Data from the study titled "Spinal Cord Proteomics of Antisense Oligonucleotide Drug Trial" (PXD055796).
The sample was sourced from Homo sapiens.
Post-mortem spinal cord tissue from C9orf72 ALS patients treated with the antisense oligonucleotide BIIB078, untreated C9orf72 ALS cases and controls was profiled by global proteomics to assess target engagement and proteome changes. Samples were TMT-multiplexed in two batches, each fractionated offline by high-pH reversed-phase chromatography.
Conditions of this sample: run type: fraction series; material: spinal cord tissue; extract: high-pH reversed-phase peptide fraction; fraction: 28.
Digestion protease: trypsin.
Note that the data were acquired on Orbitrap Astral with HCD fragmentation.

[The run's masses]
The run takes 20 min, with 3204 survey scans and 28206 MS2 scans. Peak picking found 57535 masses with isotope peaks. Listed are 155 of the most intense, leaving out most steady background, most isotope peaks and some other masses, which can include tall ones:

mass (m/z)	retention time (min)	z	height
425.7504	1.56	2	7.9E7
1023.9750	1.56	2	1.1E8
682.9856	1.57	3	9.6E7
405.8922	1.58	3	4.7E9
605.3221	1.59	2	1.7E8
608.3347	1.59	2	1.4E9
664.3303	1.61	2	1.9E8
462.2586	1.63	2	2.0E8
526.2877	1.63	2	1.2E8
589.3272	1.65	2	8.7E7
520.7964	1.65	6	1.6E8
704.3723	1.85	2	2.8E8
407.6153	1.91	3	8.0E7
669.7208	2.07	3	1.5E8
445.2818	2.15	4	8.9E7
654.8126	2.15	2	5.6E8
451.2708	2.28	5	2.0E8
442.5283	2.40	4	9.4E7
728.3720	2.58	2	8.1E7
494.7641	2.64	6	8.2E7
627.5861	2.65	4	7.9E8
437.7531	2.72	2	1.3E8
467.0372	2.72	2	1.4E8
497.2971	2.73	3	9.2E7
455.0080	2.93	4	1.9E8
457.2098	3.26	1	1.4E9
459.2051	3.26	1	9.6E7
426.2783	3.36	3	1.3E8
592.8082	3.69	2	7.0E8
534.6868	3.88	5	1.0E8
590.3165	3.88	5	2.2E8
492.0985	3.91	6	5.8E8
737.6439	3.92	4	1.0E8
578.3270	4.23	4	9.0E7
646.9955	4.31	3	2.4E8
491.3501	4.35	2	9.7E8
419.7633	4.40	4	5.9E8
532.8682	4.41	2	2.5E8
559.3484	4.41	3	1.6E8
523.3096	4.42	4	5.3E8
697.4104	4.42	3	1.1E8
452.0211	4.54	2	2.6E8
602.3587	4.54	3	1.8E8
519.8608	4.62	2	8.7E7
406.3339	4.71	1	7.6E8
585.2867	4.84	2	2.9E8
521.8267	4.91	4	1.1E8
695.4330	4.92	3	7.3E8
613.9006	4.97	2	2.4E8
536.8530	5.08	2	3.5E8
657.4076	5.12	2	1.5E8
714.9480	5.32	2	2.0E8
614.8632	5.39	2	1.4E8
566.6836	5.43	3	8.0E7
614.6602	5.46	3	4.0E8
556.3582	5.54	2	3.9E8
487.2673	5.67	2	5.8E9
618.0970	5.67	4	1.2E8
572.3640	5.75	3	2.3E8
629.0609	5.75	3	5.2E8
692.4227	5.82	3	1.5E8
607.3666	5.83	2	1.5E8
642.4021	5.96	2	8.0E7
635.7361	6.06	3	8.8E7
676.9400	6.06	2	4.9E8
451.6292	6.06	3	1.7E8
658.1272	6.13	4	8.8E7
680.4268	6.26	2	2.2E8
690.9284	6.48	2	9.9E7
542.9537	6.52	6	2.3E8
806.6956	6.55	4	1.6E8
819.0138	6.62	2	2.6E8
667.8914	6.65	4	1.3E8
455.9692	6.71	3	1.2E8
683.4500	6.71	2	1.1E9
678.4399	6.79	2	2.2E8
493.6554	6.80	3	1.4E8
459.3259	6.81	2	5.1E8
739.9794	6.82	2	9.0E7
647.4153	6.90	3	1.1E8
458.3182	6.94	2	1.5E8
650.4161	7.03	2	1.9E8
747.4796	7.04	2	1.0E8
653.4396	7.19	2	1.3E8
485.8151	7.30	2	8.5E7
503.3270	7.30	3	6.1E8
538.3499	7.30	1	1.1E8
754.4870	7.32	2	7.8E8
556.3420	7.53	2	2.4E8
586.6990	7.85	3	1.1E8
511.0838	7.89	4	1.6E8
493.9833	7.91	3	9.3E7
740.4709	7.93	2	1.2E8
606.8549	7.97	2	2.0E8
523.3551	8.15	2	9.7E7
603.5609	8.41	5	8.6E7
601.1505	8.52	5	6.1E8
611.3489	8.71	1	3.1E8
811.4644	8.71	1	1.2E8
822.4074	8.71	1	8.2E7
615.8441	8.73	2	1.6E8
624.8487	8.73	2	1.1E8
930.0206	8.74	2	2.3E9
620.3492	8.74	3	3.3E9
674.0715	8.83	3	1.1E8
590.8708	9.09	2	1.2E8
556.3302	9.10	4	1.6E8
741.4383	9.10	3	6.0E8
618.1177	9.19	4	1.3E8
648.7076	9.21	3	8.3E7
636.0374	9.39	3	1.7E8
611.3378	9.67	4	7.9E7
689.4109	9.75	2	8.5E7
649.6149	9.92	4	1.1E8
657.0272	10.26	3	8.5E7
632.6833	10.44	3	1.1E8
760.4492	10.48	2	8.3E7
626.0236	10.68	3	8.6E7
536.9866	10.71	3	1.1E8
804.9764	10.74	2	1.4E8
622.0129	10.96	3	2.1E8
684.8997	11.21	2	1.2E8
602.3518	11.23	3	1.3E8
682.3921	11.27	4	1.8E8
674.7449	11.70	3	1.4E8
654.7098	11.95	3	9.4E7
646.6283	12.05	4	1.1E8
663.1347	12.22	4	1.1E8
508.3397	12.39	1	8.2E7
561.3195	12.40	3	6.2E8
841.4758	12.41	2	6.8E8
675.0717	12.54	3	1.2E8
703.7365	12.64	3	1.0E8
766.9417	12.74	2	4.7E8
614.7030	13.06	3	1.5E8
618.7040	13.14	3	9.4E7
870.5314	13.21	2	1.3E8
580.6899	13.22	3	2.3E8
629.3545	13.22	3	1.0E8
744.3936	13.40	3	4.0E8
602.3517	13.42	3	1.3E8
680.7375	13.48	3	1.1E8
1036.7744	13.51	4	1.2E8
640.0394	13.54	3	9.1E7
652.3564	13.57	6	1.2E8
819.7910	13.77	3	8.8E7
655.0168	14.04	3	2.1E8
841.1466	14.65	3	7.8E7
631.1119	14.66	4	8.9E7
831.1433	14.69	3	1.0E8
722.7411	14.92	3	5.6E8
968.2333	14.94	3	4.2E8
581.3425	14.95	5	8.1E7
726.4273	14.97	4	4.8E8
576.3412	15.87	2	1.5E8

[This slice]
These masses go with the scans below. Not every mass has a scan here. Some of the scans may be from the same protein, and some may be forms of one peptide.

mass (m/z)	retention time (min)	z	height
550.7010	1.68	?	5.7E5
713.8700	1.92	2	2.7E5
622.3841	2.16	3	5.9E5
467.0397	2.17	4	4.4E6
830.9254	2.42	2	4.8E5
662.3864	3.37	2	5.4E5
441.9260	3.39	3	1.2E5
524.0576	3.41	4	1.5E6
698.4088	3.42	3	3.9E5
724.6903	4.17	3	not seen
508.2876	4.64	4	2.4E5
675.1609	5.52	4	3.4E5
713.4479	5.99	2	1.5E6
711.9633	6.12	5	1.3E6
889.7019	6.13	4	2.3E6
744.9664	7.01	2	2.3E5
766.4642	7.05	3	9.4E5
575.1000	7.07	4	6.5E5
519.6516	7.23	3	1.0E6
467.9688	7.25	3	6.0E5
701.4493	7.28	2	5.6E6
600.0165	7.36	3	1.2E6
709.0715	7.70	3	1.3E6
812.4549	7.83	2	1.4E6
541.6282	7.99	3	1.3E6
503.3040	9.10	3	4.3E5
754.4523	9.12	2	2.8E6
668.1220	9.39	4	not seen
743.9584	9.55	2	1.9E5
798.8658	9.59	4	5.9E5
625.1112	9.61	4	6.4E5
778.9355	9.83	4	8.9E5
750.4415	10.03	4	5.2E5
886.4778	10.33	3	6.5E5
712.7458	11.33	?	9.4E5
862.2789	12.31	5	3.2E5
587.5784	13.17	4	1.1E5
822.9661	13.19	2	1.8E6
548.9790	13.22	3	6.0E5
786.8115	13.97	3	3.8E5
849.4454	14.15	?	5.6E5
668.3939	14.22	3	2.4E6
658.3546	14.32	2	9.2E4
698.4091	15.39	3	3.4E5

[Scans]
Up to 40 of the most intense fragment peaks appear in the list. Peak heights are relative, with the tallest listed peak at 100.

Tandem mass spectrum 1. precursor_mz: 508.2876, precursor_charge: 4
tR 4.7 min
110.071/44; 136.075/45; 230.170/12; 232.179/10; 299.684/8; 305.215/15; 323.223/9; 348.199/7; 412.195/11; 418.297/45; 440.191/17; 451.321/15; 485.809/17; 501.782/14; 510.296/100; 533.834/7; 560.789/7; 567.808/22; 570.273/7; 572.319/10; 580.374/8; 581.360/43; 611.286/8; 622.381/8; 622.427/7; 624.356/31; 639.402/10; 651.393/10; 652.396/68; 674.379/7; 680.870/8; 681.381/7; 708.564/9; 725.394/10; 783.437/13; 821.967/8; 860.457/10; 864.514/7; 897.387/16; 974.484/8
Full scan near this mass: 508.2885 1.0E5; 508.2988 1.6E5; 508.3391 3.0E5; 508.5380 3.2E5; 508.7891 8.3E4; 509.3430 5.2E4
Labelled peaks:
451.321 → y1
639.402 → y3
510.296 → y6^2
567.808 → y7^2
624.356 → y8^2
725.394 → y10^2
418.297 → b1
581.360 → b2
652.396 → b3
783.437 → b4
622.381 → y3-NH3
864.514 → y5-H2O
501.782 → y6-NH3^2
680.870 → y9-H2O^2
110.071 → H immonium
136.075 → Y immonium
305.215 → whole tag
Top hit: [+304.2071]-LYAMLDHSRSTK[+304.2071]
Estimated probability: 99%

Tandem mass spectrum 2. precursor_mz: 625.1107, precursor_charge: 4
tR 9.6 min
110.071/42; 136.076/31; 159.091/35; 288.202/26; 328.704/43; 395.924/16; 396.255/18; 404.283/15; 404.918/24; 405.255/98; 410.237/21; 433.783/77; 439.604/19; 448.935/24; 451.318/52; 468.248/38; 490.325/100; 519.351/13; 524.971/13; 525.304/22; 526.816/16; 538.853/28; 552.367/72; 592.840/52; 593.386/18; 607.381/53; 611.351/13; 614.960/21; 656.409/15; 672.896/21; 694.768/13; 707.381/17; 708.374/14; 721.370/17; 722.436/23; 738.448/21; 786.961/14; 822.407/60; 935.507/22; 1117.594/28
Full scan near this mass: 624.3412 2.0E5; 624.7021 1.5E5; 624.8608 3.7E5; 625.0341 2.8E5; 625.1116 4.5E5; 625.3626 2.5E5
Labelled peaks:
451.318 → y1
552.367 → y2
738.448 → y3
433.783 → b2^2
490.325 → b3^2
538.853 → b4^2
607.381 → b5^2
405.255 → b5^3
672.896 → b6^2
448.935 → b6^3
722.436 → b7^2
786.961 → b8^2
524.971 → b8^3
110.071 → H immonium
159.091 → W immonium
525.304 → b8^3 iso1
Top hit: [+304.2071]-EK[+304.2071]LPHMVEWWTK[+304.2071] selected as M+1
Estimated probability: 99%

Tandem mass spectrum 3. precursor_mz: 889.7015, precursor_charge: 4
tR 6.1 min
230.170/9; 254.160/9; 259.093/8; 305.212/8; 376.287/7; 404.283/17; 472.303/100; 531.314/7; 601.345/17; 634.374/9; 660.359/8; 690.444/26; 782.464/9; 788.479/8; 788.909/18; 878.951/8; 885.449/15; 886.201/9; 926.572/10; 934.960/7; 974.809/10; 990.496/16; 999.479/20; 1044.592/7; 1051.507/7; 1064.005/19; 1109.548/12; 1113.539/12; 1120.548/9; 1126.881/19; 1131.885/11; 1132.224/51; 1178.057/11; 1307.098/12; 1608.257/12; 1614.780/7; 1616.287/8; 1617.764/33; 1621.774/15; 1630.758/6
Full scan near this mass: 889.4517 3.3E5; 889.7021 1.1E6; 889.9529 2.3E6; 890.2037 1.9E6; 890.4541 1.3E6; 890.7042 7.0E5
Labelled peaks:
690.444 → y4
472.303 → y6^2
601.345 → y8^2
990.496 → y14^2
974.809 → y22^3
1051.507 → y24^3
404.283 → b1
634.374 → b3
531.314 → b7^2
660.359 → b9^2
788.909 → b11^2
934.960 → b13^2
999.479 → b14^2
1064.005 → b15^2
1113.539 → b16^2
1178.057 → b17^2
1307.098 → b19^2
926.572 → y6-NH3
1044.592 → b7-NH3
376.287 → a1
885.449 → prec-NH3^4
254.160 → PR internal
259.093 → EE internal
305.212 → whole tag
Top hit: [+304.2071]-VTEGTIREEQEYEEEVEEEPRPAAK[+304.2071]
Estimated probability: 99%

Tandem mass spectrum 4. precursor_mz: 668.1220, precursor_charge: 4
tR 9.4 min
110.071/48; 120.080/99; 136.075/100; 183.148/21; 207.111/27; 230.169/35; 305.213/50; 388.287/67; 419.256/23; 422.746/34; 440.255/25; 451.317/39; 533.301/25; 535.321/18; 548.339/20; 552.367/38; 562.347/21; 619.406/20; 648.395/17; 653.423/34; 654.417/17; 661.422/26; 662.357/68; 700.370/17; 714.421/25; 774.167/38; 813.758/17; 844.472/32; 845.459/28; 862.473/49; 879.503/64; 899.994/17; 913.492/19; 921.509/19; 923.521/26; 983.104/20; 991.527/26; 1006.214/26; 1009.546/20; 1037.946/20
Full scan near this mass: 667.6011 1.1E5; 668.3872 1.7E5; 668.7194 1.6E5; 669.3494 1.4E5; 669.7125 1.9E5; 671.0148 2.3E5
Labelled peaks:
451.317 → y1
552.367 → y2
653.423 → y3
879.503 → y5
440.255 → y5^2
419.256 → b1
662.357 → b3
862.473 → b5
1009.546 → b6
844.472 → b5-H2O
845.459 → b5-NH3
991.527 → b6-H2O
548.339 → DK[+304.2071] internal
120.080 → F immonium
136.075 → Y immonium
305.213 → whole tag
Top hit: [+304.2071]-NWGLSFYADK[+304.2071]PETTK[+304.2071]
Estimated probability: 99%

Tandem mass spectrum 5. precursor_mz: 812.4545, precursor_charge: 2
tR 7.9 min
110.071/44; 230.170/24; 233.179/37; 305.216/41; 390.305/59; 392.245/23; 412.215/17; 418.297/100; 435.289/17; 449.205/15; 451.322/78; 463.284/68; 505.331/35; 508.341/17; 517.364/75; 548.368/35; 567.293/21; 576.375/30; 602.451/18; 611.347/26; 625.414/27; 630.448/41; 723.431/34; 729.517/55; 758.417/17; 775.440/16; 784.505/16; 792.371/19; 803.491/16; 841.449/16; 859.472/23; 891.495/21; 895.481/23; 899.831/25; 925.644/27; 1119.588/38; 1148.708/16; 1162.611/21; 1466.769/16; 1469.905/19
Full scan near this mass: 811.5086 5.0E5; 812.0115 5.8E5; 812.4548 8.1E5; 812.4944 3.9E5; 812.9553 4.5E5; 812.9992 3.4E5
Labelled peaks:
451.322 → y1
611.347 → y2
758.417 → y3
859.472 → y4
1119.588 → y6
418.297 → b1
505.331 → b2
841.449 → y4-H2O
390.305 → a1
449.205 → SPYT internal
305.216 → whole tag
Top hit: [+304.2071]-ISPYTFC[+57.0215]K[+304.2071]
Estimated probability: 99%

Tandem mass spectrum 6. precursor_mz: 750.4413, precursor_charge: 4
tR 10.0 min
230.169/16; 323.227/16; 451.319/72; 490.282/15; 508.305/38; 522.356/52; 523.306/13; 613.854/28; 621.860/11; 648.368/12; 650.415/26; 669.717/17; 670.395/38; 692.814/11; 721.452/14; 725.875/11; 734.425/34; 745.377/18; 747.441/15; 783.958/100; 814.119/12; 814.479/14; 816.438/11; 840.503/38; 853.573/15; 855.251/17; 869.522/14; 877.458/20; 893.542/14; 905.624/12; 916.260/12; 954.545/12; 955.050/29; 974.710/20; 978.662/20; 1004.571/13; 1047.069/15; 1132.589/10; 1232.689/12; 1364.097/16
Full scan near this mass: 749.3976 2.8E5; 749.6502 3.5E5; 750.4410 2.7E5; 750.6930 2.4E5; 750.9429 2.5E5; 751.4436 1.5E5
Labelled peaks:
451.319 → y1
522.356 → y2
650.415 → y3
721.452 → y4
893.542 → y6
508.305 → b3^2
613.854 → b5^2
670.395 → b6^2
734.425 → b7^2
783.958 → b8^2
840.503 → b9^2
954.545 → b12^2
Top hit: [+304.2071]-DK[+304.2071]YPNLQVIGGNVVTAAQAK[+304.2071]
Estimated probability: 99%

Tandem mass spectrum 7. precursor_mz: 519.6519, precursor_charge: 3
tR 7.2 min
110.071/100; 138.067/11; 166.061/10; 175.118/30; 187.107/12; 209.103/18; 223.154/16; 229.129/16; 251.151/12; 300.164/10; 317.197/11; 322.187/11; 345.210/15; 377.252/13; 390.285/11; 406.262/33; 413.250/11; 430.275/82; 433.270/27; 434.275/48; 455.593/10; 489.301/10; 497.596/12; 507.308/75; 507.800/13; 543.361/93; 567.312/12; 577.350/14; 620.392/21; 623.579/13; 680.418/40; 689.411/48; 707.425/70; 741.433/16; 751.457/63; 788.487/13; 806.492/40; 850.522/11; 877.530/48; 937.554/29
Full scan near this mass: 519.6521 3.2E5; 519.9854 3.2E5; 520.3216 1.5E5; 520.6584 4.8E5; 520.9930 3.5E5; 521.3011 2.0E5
Labelled peaks:
175.118 → y1
430.275 → y4
543.361 → y5
680.418 → y6
751.457 → y7
850.522 → y8
937.554 → y9
406.262 → b1
507.308 → b2
620.392 → b3
707.425 → b4
806.492 → b5
877.530 → b6
507.800 → b7^2
229.129 → y2-NH3
300.164 → y3-NH3
413.250 → y4-NH3
489.301 → b2-H2O
689.411 → b4-H2O
788.487 → b5-H2O
187.107 → SV internal
209.103 → AH internal
223.154 → HL-CO internal
251.151 → HL internal
322.187 → AHL internal
110.071 → H immonium
Top hit: [+304.2071]-TTISVAHLLAAR
Estimated probability: 99%

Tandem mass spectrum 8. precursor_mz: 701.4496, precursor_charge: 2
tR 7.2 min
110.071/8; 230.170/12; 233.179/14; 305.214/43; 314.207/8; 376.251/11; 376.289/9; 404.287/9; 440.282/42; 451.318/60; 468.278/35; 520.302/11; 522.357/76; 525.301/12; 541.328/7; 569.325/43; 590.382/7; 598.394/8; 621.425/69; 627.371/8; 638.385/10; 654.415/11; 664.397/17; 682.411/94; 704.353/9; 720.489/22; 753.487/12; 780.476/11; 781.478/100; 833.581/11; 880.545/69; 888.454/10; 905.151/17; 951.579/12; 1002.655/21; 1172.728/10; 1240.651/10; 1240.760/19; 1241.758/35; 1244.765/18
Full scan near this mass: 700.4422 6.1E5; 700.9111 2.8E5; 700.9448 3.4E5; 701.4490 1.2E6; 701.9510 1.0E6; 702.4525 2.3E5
Labelled peaks:
451.318 → y1
522.357 → y2
621.425 → y3
720.489 → y4
833.581 → y5
468.278 → b1
569.325 → b2
682.411 → b3
781.478 → b4
880.545 → b5
951.579 → b6
664.397 → b3-H2O
440.282 → a1
541.328 → a2
654.415 → a3
753.487 → a4
314.207 → TLV internal
305.214 → whole tag
Top hit: [+304.2071]-YTLVVAK[+304.2071]
Estimated probability: 99%

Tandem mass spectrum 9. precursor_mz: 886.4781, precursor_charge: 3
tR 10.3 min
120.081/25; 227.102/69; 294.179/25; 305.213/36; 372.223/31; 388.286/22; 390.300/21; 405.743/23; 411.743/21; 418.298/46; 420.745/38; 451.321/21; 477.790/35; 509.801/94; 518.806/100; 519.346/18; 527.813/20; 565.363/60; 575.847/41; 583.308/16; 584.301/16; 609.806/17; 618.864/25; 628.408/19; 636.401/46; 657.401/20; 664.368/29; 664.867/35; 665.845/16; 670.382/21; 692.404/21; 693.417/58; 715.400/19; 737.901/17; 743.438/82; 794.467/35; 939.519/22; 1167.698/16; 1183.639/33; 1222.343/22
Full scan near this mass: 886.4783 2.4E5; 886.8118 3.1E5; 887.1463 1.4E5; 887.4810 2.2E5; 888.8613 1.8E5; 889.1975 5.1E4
Labelled peaks:
451.321 → y1
565.363 → y2
636.401 → y3
693.417 → y4
794.467 → y5
1183.639 → y8
665.845 → y9^2
418.298 → b1
519.346 → b2
743.438 → b4
372.223 → b4^2
420.745 → b5^2
527.813 → b7^2
1167.698 → b8
664.368 → b9^2
737.901 → b10^2
939.519 → y6-H2O
583.308 → y8-H2O^2
411.743 → b5-H2O^2
518.806 → b7-H2O^2
390.300 → a1
628.408 → a3
227.102 → PE internal
120.081 → F immonium
305.213 → whole tag
664.867 → b9^2 iso1
Top hit: [+304.2071]-ITHSPLTIC[+57.0215]FPEYTGANK[+304.2071]
Estimated probability: 99%

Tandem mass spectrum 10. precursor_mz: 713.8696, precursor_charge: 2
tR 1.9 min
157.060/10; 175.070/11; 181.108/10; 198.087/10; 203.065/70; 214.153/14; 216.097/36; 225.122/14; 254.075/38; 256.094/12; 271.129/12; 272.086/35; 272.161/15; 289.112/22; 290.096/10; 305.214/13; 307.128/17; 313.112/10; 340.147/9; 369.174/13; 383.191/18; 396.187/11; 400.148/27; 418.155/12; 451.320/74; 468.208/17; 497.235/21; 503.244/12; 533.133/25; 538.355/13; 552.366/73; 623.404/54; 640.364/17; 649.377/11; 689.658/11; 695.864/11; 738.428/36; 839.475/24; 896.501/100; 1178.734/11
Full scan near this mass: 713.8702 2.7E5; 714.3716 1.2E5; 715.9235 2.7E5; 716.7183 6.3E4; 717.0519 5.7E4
Labelled peaks:
451.320 → y1
552.366 → y2
623.404 → y3
738.428 → y4
839.475 → y5
896.501 → y6
203.065 → b2
290.096 → b3
418.155 → b4
272.086 → b3-H2O
400.148 → b4-H2O
175.070 → a2
198.087 → SQ-H2O internal
216.097 → SQ internal
272.161 → LGT internal
305.214 → whole tag
Top hit: DSSQLGTDATK[+304.2071]
Estimated probability: 99%

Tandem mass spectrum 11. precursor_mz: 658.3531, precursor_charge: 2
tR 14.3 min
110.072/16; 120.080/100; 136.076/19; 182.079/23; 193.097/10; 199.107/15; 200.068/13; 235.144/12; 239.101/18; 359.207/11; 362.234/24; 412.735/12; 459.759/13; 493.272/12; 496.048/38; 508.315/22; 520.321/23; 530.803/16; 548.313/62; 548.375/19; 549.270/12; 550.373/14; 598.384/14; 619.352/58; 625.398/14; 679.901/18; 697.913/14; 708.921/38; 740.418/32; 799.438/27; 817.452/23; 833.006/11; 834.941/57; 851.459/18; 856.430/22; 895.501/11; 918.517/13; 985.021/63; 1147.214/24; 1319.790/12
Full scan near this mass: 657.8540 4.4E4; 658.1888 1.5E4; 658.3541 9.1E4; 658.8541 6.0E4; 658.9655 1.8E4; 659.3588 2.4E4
Labelled peaks:
182.079 → y1
239.101 → y2
362.234 → b1
548.313 → b2
619.352 → b3
817.452 → b5
799.438 → b5-H2O
520.321 → a2
120.080 → F immonium
136.076 → Y immonium
Top hit: [+304.2071]-GWAPTFLGY
Estimated probability: 99%

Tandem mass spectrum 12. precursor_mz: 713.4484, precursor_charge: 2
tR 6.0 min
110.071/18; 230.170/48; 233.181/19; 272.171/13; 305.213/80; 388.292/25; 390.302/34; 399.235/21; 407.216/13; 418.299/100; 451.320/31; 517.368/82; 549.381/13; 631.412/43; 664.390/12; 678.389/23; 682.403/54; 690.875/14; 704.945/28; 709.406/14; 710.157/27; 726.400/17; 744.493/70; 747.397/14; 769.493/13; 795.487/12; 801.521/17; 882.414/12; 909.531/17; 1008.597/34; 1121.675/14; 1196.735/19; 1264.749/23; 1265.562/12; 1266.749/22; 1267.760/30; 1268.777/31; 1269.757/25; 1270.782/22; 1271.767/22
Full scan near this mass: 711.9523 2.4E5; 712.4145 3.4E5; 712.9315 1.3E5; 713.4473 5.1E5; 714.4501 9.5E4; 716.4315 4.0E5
Labelled peaks:
451.320 → y1
682.403 → y4
795.487 → y5
909.531 → y6
1008.597 → y7
418.299 → b1
517.368 → b2
631.412 → b3
744.493 → b4
801.521 → b5
664.390 → y4-H2O
390.302 → a1
704.945 → prec-NH3^2
305.213 → whole tag
Top hit: [+304.2071]-IVNLGSSK[+304.2071]
Estimated probability: 99%

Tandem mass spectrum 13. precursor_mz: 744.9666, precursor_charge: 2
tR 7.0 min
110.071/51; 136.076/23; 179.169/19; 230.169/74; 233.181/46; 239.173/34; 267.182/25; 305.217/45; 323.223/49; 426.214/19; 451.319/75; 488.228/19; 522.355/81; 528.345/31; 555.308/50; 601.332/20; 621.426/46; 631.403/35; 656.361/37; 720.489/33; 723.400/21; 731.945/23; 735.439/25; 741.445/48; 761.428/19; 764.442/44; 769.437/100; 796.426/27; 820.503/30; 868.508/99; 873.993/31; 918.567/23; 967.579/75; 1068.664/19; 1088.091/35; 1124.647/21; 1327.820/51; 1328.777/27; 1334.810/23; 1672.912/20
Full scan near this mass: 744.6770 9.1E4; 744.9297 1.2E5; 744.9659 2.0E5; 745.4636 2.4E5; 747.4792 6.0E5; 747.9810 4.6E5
Against scan 8, this peptide measures about 87.03 Da heavier. The peaks in common include that scan's y1, y2, y3 and y4. Moved by the same mass: scan 8's b1 to 555.308 (b2 here), b2 to 656.361 (b3 here), b3 to 769.437 (b4 here), b4 to 868.508 (b5 here), b5 to 967.579 (b6 here).
Labelled peaks:
451.319 → y1
522.355 → y2
621.426 → y3
720.489 → y4
555.308 → b2
656.361 → b3
769.437 → b4
868.508 → b5
967.579 → b6
741.445 → a4
136.076 → Y immonium
Top hit: [+304.2071]-SYTLVVAK[+304.2071]
Estimated probability: 99%

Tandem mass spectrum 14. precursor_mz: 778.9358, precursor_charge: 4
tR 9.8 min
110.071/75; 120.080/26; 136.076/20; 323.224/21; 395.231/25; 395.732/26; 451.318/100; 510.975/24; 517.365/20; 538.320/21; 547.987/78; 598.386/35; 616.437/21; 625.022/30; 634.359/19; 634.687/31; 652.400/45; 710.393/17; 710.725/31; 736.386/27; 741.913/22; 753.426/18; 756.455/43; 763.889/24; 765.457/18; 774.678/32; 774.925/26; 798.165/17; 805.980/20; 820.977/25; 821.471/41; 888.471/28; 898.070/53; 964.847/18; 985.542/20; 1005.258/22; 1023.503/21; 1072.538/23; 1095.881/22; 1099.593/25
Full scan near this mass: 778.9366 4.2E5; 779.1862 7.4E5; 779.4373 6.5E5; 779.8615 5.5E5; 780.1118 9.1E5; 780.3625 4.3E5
Labelled peaks:
451.318 → y1
598.386 → y2
756.455 → y4
1099.593 → y7
652.400 → b3
395.231 → b4^2
820.977 → b9^2
634.359 → b11^3
710.393 → b13^3
774.678 → prec-NH3^4
110.071 → H immonium
120.080 → F immonium
136.076 → Y immonium
710.725 → b13^3 iso1
774.925 → prec-NH3^4 iso1
Top hit: [+304.2071]-SIFHYAK[+304.2071]GQPYIDEVGTFK[+304.2071]
Estimated probability: 99%

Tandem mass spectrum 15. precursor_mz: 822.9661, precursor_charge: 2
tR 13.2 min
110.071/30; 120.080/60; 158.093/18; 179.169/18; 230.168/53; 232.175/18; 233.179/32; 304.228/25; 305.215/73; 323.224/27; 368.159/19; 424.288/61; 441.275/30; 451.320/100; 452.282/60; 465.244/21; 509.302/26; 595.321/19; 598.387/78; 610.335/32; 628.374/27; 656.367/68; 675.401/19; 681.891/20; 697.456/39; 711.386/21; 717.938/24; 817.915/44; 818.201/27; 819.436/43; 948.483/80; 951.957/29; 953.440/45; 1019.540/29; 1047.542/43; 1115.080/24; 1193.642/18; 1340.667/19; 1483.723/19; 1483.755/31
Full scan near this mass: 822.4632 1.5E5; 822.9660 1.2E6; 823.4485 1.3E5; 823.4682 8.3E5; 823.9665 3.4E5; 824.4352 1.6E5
Labelled peaks:
451.320 → y1
598.387 → y2
697.456 → y3
1193.642 → y7
452.282 → b1
509.302 → b2
656.367 → b3
819.436 → b4
948.483 → b5
1047.542 → b6
424.288 → a1
628.374 → a3
368.159 → GFY internal
120.080 → F immonium
305.215 → whole tag
Top hit: [+304.2071]-FGFYEVFK[+304.2071]
Estimated probability: 99%

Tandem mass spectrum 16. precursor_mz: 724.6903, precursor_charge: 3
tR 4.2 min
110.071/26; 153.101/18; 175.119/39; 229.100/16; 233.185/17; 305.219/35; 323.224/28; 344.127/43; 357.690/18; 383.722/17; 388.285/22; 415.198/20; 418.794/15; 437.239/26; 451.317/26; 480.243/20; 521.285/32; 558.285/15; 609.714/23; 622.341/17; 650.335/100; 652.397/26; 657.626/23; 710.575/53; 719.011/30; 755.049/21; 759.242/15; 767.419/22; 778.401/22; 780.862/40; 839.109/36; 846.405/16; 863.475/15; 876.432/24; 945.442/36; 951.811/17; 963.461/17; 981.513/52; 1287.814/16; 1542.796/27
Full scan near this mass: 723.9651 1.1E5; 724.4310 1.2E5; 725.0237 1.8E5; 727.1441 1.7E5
Labelled peaks:
451.317 → y1
652.397 → y3
767.419 → y4
981.513 → y6
521.285 → b2
650.335 → b3
876.432 → b5
963.461 → b6
945.442 → b6-H2O
622.341 → a3
719.011 → prec-NH3^3
344.127 → PMD internal
Top hit: [+304.2071]-ESEPESPMDVDNSK[+304.2071]
Estimated probability: 99%

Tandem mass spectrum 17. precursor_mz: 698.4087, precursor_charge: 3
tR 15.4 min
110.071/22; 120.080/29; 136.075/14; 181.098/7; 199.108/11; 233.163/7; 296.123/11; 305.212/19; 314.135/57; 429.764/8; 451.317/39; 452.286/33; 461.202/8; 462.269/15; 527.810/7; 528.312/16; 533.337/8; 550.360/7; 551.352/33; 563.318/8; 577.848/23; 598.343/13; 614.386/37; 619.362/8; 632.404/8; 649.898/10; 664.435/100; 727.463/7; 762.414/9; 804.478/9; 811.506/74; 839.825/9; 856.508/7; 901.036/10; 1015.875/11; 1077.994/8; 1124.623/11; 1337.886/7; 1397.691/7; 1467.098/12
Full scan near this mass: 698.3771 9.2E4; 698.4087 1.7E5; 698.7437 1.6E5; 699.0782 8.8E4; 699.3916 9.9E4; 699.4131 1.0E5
Labelled peaks:
451.317 → y1
614.386 → y2
727.463 → y3
856.508 → y4
452.286 → b1
551.352 → b2
664.435 → b3
811.506 → b4
1124.623 → b7
533.337 → b2-H2O
181.098 → PT-H2O internal
199.108 → PT internal
296.123 → PTD-H2O internal
314.135 → PTD internal
461.202 → FPTD internal
120.080 → F immonium
136.075 → Y immonium
305.212 → whole tag
Top hit: [+304.2071]-FVIFPTDLEIYK[+304.2071]
Estimated probability: 99%

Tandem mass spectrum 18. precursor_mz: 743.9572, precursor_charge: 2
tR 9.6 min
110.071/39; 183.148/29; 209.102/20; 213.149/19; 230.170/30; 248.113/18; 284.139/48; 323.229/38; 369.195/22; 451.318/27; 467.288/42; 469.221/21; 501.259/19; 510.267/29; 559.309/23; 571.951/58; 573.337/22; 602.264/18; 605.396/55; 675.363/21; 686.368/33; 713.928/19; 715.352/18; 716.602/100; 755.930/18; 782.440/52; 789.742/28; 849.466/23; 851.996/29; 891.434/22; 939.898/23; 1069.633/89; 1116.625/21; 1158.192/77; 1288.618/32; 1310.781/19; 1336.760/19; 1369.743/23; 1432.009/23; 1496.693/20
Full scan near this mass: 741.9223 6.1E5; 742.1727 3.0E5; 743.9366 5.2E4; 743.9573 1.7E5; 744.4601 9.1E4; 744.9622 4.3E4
Labelled peaks: nothing assigned
Top hit: not identified

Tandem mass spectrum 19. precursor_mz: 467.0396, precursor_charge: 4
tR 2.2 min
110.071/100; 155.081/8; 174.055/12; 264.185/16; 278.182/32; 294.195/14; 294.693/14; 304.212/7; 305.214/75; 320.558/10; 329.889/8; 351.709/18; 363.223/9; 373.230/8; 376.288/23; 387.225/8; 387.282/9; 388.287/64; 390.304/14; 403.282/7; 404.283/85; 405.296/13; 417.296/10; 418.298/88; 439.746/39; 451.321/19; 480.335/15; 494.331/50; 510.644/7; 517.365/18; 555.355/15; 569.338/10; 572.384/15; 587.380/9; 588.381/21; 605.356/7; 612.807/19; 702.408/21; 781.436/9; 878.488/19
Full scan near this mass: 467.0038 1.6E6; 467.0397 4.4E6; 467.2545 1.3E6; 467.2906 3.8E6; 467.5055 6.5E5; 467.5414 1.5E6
Labelled peaks:
781.436 → y5
878.488 → y6
439.746 → y6^2
418.298 → b1
555.355 → b2
278.182 → b2^2
494.331 → b3^2
329.889 → b3^3
390.304 → a1
155.081 → PG internal
587.380 → K[+304.2071]PG internal
605.356 → GK[+304.2071]D internal
702.408 → PGK[+304.2071]D internal
110.071 → H immonium
305.214 → whole tag
Top hit: [+304.2071]-LHK[+304.2071]PGK[+304.2071]DAS
Estimated probability: 98%

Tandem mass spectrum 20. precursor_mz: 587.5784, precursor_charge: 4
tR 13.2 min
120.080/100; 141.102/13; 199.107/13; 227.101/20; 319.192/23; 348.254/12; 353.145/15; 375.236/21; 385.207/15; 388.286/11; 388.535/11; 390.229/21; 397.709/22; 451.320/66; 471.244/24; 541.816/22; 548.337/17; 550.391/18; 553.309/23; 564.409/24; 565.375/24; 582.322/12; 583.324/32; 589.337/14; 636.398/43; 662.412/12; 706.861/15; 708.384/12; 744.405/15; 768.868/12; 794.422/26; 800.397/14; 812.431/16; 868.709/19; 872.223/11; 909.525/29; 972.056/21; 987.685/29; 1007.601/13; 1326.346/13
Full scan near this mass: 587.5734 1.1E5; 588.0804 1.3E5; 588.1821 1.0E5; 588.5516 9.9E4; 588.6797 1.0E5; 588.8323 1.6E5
Labelled peaks:
451.320 → y1
636.398 → y3
553.309 → y8^2
583.324 → b2
812.431 → b4
548.337 → y2-NH3
794.422 → b4-H2O
120.080 → F immonium
Top hit: [+304.2071]-FMQTFVLAPEGSVANK[+304.2071]
Estimated probability: 90%

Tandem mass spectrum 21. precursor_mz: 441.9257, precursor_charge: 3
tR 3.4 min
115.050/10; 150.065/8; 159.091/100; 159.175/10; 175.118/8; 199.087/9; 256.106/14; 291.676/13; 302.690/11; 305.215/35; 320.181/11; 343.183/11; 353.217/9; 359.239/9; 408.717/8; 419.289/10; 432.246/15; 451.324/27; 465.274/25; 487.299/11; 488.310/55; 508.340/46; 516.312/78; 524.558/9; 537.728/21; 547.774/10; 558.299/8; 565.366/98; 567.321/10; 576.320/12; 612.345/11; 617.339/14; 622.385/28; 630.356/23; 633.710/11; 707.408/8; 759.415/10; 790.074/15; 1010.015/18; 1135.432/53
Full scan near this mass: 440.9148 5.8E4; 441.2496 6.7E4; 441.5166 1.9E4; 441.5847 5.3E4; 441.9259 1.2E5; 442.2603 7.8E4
Labelled peaks:
451.324 → y1
508.340 → y2
565.366 → y3
622.385 → y4
516.312 → b2
759.415 → b4
115.050 → GG internal
159.091 → W immonium
305.215 → whole tag
Top hit: [+304.2071]-PNWGGGK[+304.2071]
Estimated probability: 99%

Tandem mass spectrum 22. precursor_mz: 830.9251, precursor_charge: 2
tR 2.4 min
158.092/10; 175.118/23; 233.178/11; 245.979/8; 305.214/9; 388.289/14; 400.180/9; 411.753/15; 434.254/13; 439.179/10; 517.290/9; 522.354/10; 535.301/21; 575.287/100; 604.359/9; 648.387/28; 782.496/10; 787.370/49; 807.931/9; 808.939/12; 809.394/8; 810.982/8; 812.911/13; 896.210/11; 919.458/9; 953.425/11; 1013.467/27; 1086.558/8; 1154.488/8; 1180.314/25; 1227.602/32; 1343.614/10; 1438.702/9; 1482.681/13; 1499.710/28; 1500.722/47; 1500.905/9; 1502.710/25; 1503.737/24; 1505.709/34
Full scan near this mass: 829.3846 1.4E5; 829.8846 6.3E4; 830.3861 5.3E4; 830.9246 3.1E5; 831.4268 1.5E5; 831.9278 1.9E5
Labelled peaks:
175.118 → y1
575.287 → y5
787.370 → y7
1013.467 → y9
1227.602 → y11
434.254 → b1
535.301 → b2
648.387 → b3
1086.558 → b7
158.092 → y1-NH3
517.290 → b2-H2O
439.179 → PEPN[+0.9840] internal
305.214 → whole tag
Top hit: [+304.2071]-ETLPEPN[+0.9840]SQGQR
Estimated probability: 99%

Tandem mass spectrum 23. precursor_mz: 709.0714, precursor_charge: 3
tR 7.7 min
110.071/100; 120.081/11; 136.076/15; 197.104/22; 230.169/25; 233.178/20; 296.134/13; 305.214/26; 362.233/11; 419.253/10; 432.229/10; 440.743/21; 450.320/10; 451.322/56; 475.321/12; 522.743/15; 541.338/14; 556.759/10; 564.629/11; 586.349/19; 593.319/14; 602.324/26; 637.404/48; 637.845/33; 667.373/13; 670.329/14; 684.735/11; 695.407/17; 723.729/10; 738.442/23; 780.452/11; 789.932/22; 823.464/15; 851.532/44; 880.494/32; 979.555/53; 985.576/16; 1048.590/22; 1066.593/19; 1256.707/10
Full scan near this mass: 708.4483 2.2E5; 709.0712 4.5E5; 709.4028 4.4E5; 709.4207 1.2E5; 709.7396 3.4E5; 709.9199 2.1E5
Labelled peaks: nothing assigned
Top hit: no reliable match

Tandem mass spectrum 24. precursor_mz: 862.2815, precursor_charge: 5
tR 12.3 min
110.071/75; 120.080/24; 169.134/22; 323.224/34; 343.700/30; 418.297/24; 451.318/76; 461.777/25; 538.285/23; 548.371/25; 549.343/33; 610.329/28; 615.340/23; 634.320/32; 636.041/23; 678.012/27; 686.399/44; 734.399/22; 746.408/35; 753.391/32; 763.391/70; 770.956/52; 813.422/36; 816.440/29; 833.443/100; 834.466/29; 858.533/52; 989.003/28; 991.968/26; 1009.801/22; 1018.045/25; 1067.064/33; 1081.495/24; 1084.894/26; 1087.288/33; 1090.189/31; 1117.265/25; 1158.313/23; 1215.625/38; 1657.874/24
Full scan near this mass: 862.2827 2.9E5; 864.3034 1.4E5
Labelled peaks:
451.318 → y1
548.371 → y2
858.533 → y5
1158.313 → y26^3
418.297 → b1
549.343 → b2
686.399 → b3
343.700 → b3^2
734.399 → K[+304.2071]GED internal
110.071 → H immonium
120.080 → F immonium
Top hit: [+304.2071]-IMHFPTWVDLK[+304.2071]GEDSVPDTVHHVVVPVNPK[+304.2071] selected as M+2
Estimated probability: 60%

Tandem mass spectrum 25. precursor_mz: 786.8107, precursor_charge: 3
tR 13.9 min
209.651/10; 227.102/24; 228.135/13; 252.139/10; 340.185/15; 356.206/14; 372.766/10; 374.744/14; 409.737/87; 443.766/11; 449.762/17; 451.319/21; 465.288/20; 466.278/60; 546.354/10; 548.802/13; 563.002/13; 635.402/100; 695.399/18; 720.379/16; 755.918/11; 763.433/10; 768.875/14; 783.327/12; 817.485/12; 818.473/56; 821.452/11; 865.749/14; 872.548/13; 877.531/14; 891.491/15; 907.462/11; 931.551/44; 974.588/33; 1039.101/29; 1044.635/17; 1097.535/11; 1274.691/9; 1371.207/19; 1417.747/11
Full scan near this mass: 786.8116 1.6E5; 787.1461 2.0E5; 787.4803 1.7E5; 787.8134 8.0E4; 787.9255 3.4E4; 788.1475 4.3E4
Labelled peaks:
451.319 → y1
635.402 → y3
374.744 → y4^2
877.531 → y5
974.588 → y6
546.354 → b2
818.473 → b5
931.551 → b6
1044.635 → b7
340.185 → LPE internal
Top hit: [+304.2071]-LQSNALLVQLPELPSK[+304.2071]
Estimated probability: 99%

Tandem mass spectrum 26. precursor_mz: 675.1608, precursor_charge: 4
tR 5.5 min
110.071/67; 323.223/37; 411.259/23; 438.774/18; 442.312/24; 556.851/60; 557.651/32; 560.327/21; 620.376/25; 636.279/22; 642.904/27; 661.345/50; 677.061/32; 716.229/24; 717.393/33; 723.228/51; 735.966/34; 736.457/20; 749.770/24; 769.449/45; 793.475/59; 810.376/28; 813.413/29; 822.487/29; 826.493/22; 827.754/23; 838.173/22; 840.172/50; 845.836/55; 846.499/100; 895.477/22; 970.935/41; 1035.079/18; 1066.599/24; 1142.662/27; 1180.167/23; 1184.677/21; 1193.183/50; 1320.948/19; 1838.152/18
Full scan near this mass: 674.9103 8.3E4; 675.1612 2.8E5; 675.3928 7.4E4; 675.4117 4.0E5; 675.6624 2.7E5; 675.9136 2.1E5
Labelled peaks:
442.312 → y2^2
556.851 → y5^2
769.449 → b4
735.966 → b8^2
793.475 → b9^2
749.770 → b13^3
Top hit: [+304.2071]-SYTLVVAK[+304.2071]DGGDK[+304.2071]K[+304.2071]
Estimated probability: 90%

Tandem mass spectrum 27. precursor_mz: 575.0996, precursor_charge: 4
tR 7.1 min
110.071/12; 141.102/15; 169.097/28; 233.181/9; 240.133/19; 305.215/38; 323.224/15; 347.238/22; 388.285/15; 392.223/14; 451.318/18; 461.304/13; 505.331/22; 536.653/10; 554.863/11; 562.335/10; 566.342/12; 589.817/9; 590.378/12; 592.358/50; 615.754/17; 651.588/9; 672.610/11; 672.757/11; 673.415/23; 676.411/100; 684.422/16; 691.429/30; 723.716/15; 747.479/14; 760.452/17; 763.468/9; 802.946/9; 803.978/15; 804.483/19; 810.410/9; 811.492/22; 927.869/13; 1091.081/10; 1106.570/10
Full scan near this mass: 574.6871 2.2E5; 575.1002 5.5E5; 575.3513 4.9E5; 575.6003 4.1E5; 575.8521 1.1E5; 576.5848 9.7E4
Labelled peaks:
676.411 → y6
554.863 → y7^2
590.378 → y8^2
684.422 → y10^2
803.978 → y13^2
505.331 → b2
592.358 → b3
691.429 → b4
811.492 → b11^2
562.335 → y5-NH3
673.415 → b4-H2O
141.102 → PA-CO internal
169.097 → PA internal
240.133 → PAA internal
305.215 → whole tag
804.483 → y13^2 iso1
Top hit: [+304.2071]-SLSVPAASTAK[+304.2071]PPPLPR
Estimated probability: 90%

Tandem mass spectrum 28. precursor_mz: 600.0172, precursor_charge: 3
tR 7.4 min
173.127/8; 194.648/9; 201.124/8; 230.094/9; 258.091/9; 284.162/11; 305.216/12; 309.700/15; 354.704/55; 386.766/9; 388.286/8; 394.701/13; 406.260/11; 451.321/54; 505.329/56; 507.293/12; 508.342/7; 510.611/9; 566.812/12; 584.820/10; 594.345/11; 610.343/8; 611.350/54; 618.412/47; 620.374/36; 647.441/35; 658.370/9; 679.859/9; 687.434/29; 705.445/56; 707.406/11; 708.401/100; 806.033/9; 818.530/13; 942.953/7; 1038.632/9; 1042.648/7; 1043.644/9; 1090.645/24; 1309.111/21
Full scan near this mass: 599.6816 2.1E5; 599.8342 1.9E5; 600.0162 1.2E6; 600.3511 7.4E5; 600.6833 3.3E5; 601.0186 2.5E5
Labelled peaks:
451.321 → y1
611.350 → y2
708.401 → y3
354.704 → y3^2
406.260 → b1
505.329 → b2
618.412 → b3
705.445 → b4
818.530 → b5
1090.645 → b8
687.434 → b4-H2O
594.345 → prec-NH3^3
173.127 → LS-CO internal
201.124 → LS internal
230.094 → PC[+57.0215]-CO internal
258.091 → PC[+57.0215] internal
Top hit: [+304.2071]-TVLSLTGNPC[+57.0215]K[+304.2071]
Estimated probability: 99%

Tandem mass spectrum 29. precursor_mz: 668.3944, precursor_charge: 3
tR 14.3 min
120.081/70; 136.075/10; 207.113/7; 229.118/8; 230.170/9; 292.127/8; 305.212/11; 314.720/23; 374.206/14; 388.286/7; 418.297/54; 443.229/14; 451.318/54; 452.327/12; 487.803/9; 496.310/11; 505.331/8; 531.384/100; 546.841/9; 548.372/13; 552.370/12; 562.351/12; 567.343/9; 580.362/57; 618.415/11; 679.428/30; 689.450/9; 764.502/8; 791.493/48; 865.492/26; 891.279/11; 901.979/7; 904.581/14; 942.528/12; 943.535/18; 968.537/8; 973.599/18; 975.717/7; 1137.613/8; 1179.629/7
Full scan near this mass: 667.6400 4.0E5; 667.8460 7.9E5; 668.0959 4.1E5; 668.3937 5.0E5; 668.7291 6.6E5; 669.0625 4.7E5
Labelled peaks:
451.318 → y1
580.362 → y2
679.428 → y3
865.492 → y5
418.297 → b1
531.384 → b2
791.493 → b4
904.581 → b5
562.351 → y2-H2O
973.599 → b6-H2O
229.118 → EV internal
292.127 → SFG internal
374.206 → IPY internal
120.081 → F immonium
136.075 → Y immonium
305.212 → whole tag
Top hit: [+304.2071]-IIPYLSFGEVEK[+304.2071]
Estimated probability: 99%

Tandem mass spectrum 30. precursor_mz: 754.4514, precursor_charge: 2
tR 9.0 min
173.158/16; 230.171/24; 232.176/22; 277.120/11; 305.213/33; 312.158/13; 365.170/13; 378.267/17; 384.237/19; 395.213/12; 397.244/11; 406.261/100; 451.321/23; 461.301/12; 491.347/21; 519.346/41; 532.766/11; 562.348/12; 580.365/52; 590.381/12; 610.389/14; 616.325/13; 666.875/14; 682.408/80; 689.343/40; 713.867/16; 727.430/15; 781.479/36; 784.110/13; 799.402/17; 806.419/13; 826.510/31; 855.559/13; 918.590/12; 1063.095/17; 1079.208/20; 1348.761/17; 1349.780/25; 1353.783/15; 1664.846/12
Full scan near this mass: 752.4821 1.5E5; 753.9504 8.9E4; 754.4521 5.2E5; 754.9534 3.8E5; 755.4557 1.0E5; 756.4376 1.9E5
Labelled peaks:
451.321 → y1
580.365 → y2
727.430 → y3
826.510 → y4
406.261 → b1
519.346 → b2
682.408 → b3
781.479 → b4
562.348 → y2-H2O
378.267 → a1
491.347 → a2
277.120 → FE internal
305.213 → whole tag
Top hit: [+304.2071]-TLYVFEK[+304.2071]
Estimated probability: 99%

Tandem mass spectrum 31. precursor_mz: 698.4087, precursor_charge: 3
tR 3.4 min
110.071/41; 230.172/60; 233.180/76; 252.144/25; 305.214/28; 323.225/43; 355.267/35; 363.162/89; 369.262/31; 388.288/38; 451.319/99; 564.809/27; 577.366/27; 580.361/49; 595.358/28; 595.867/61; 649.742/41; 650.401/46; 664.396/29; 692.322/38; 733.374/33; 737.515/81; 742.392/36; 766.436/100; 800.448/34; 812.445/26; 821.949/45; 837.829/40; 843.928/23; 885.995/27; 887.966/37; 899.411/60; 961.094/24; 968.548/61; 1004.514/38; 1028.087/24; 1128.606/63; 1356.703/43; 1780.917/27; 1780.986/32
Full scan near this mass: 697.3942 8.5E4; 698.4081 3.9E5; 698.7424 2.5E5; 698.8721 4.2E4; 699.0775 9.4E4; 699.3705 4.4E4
Labelled peaks:
451.319 → y1
580.361 → y2
766.436 → y3
1128.606 → y7
564.809 → y7^2
1356.703 → y9
737.515 → b1
369.262 → b1^2
595.867 → b6^2
664.396 → b7^2
821.949 → b9^2
110.071 → H immonium
305.214 → whole tag
Top hit: [+304.2071]-K[+304.2071]PMGPAHWEK[+304.2071]
Estimated probability: 99%

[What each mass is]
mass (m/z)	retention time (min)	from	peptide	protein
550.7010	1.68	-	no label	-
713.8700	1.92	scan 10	DSSQLGTDATK[+304.2071]	EPB41L2
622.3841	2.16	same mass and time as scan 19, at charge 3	[+304.2071]-LHK[+304.2071]PGK[+304.2071]DAS	MPZ
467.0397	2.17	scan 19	[+304.2071]-LHK[+304.2071]PGK[+304.2071]DAS	MPZ
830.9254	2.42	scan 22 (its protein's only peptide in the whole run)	[+304.2071]-ETLPEPN[+0.9840]SQGQR	UBL3 (rests on one peptide)
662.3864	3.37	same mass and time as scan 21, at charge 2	[+304.2071]-PNWGGGK[+304.2071]	CSRP1
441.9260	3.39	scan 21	[+304.2071]-PNWGGGK[+304.2071]	CSRP1
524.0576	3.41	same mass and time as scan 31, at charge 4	[+304.2071]-K[+304.2071]PMGPAHWEK[+304.2071]	FAM98A
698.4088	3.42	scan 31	[+304.2071]-K[+304.2071]PMGPAHWEK[+304.2071]	FAM98A
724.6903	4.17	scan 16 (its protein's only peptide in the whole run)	[+304.2071]-ESEPESPMDVDNSK[+304.2071]	PARG (rests on one peptide)
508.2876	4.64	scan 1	[+304.2071]-LYAMLDHSRSTK[+304.2071]	MPZ
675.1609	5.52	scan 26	[+304.2071]-SYTLVVAK[+304.2071]DGGDK[+304.2071]K[+304.2071]	EPB41L2
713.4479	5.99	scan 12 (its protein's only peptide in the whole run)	[+304.2071]-IVNLGSSK[+304.2071]	PHF5A (rests on one peptide)
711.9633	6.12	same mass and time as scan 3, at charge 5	[+304.2071]-VTEGTIREEQEYEEEVEEEPRPAAK[+304.2071]	EPB41L2
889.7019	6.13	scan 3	[+304.2071]-VTEGTIREEQEYEEEVEEEPRPAAK[+304.2071]	EPB41L2
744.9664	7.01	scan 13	[+304.2071]-SYTLVVAK[+304.2071]	EPB41L2
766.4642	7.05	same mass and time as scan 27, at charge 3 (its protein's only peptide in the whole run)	[+304.2071]-SLSVPAASTAK[+304.2071]PPPLPR	TSC2 (rests on one peptide)
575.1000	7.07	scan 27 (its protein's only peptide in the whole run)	[+304.2071]-SLSVPAASTAK[+304.2071]PPPLPR	TSC2 (rests on one peptide)
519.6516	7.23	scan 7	[+304.2071]-TTISVAHLLAAR	FAM98A
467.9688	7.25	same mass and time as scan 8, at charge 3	[+304.2071]-YTLVVAK[+304.2071]	EPB41L2
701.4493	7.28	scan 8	[+304.2071]-YTLVVAK[+304.2071]	EPB41L2
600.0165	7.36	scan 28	[+304.2071]-TVLSLTGNPC[+57.0215]K[+304.2071]	UBR4
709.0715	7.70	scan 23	no label	-
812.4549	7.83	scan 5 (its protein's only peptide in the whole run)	[+304.2071]-ISPYTFC[+57.0215]K[+304.2071]	GUCY1B1 (rests on one peptide)
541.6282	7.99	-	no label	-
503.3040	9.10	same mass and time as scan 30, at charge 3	[+304.2071]-TLYVFEK[+304.2071]	MPZ
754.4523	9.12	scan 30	[+304.2071]-TLYVFEK[+304.2071]	MPZ
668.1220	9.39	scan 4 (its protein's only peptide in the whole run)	[+304.2071]-NWGLSFYADK[+304.2071]PETTK[+304.2071]	ORM2 (rests on one peptide)
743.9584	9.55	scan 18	no label	-
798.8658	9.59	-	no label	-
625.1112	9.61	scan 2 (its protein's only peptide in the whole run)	[+304.2071]-EK[+304.2071]LPHMVEWWTK[+304.2071] selected as M+1	NT5C3B (rests on one peptide)
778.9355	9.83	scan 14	[+304.2071]-SIFHYAK[+304.2071]GQPYIDEVGTFK[+304.2071]	MPZ
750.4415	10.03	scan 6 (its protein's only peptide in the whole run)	[+304.2071]-DK[+304.2071]YPNLQVIGGNVVTAAQAK[+304.2071]	IMPDH2 (rests on one peptide)
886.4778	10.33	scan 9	[+304.2071]-ITHSPLTIC[+57.0215]FPEYTGANK[+304.2071]	GNAI2
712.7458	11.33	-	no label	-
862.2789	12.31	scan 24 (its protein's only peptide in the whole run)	[+304.2071]-IMHFPTWVDLK[+304.2071]GEDSVPDTVHHVVVPVNPK[+304.2071] selected as M+2 (uncertain)	DDX1, if the peptide is right (rests on one peptide)
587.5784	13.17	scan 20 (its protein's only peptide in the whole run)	[+304.2071]-FMQTFVLAPEGSVANK[+304.2071]	G3BP1 (rests on one peptide)
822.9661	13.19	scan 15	[+304.2071]-FGFYEVFK[+304.2071]	SLC25A3
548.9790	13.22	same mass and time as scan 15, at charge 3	[+304.2071]-FGFYEVFK[+304.2071]	SLC25A3
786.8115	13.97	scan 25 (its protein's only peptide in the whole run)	[+304.2071]-LQSNALLVQLPELPSK[+304.2071]	SNX10 (rests on one peptide)
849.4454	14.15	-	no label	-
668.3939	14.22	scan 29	[+304.2071]-IIPYLSFGEVEK[+304.2071]	UBR4
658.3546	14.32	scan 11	[+304.2071]-GWAPTFLGY	SLC25A3
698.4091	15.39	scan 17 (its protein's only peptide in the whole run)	[+304.2071]-FVIFPTDLEIYK[+304.2071]	PARP9 (rests on one peptide)

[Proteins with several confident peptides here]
- Scans 1, 14, 19 and 30: 4 peptides of Myelin protein P0 (MPZ, P25189). These scans cover residues 78-96, 143-149, 202-210 and 219-230 of its 248 residues.
- Scans 3, 8, 10, 13 and 26: 5 peptides of Band 4.1-like protein 2 (EPB41L2, O43491). These scans cover residues 14-24, 87-100 and 762-786 of its 1005 residues.
- Scans 7 and 31: 2 peptides of Protein FAM98A (FAM98A, Q8NCA5). These scans cover residues 194-203 and 261-272 of its 518 residues.
- Scans 11 and 15: 2 peptides of Solute carrier family 25 member 3 (SLC25A3, Q00325). These scans cover residues 122-130 and 138-145 of its 362 residues.
- Scans 28 and 29: 2 peptides of E3 ubiquitin-protein ligase UBR4 (UBR4, Q5T4S7). These scans cover residues 1953-1963 and 4619-4630 of its 5183 residues.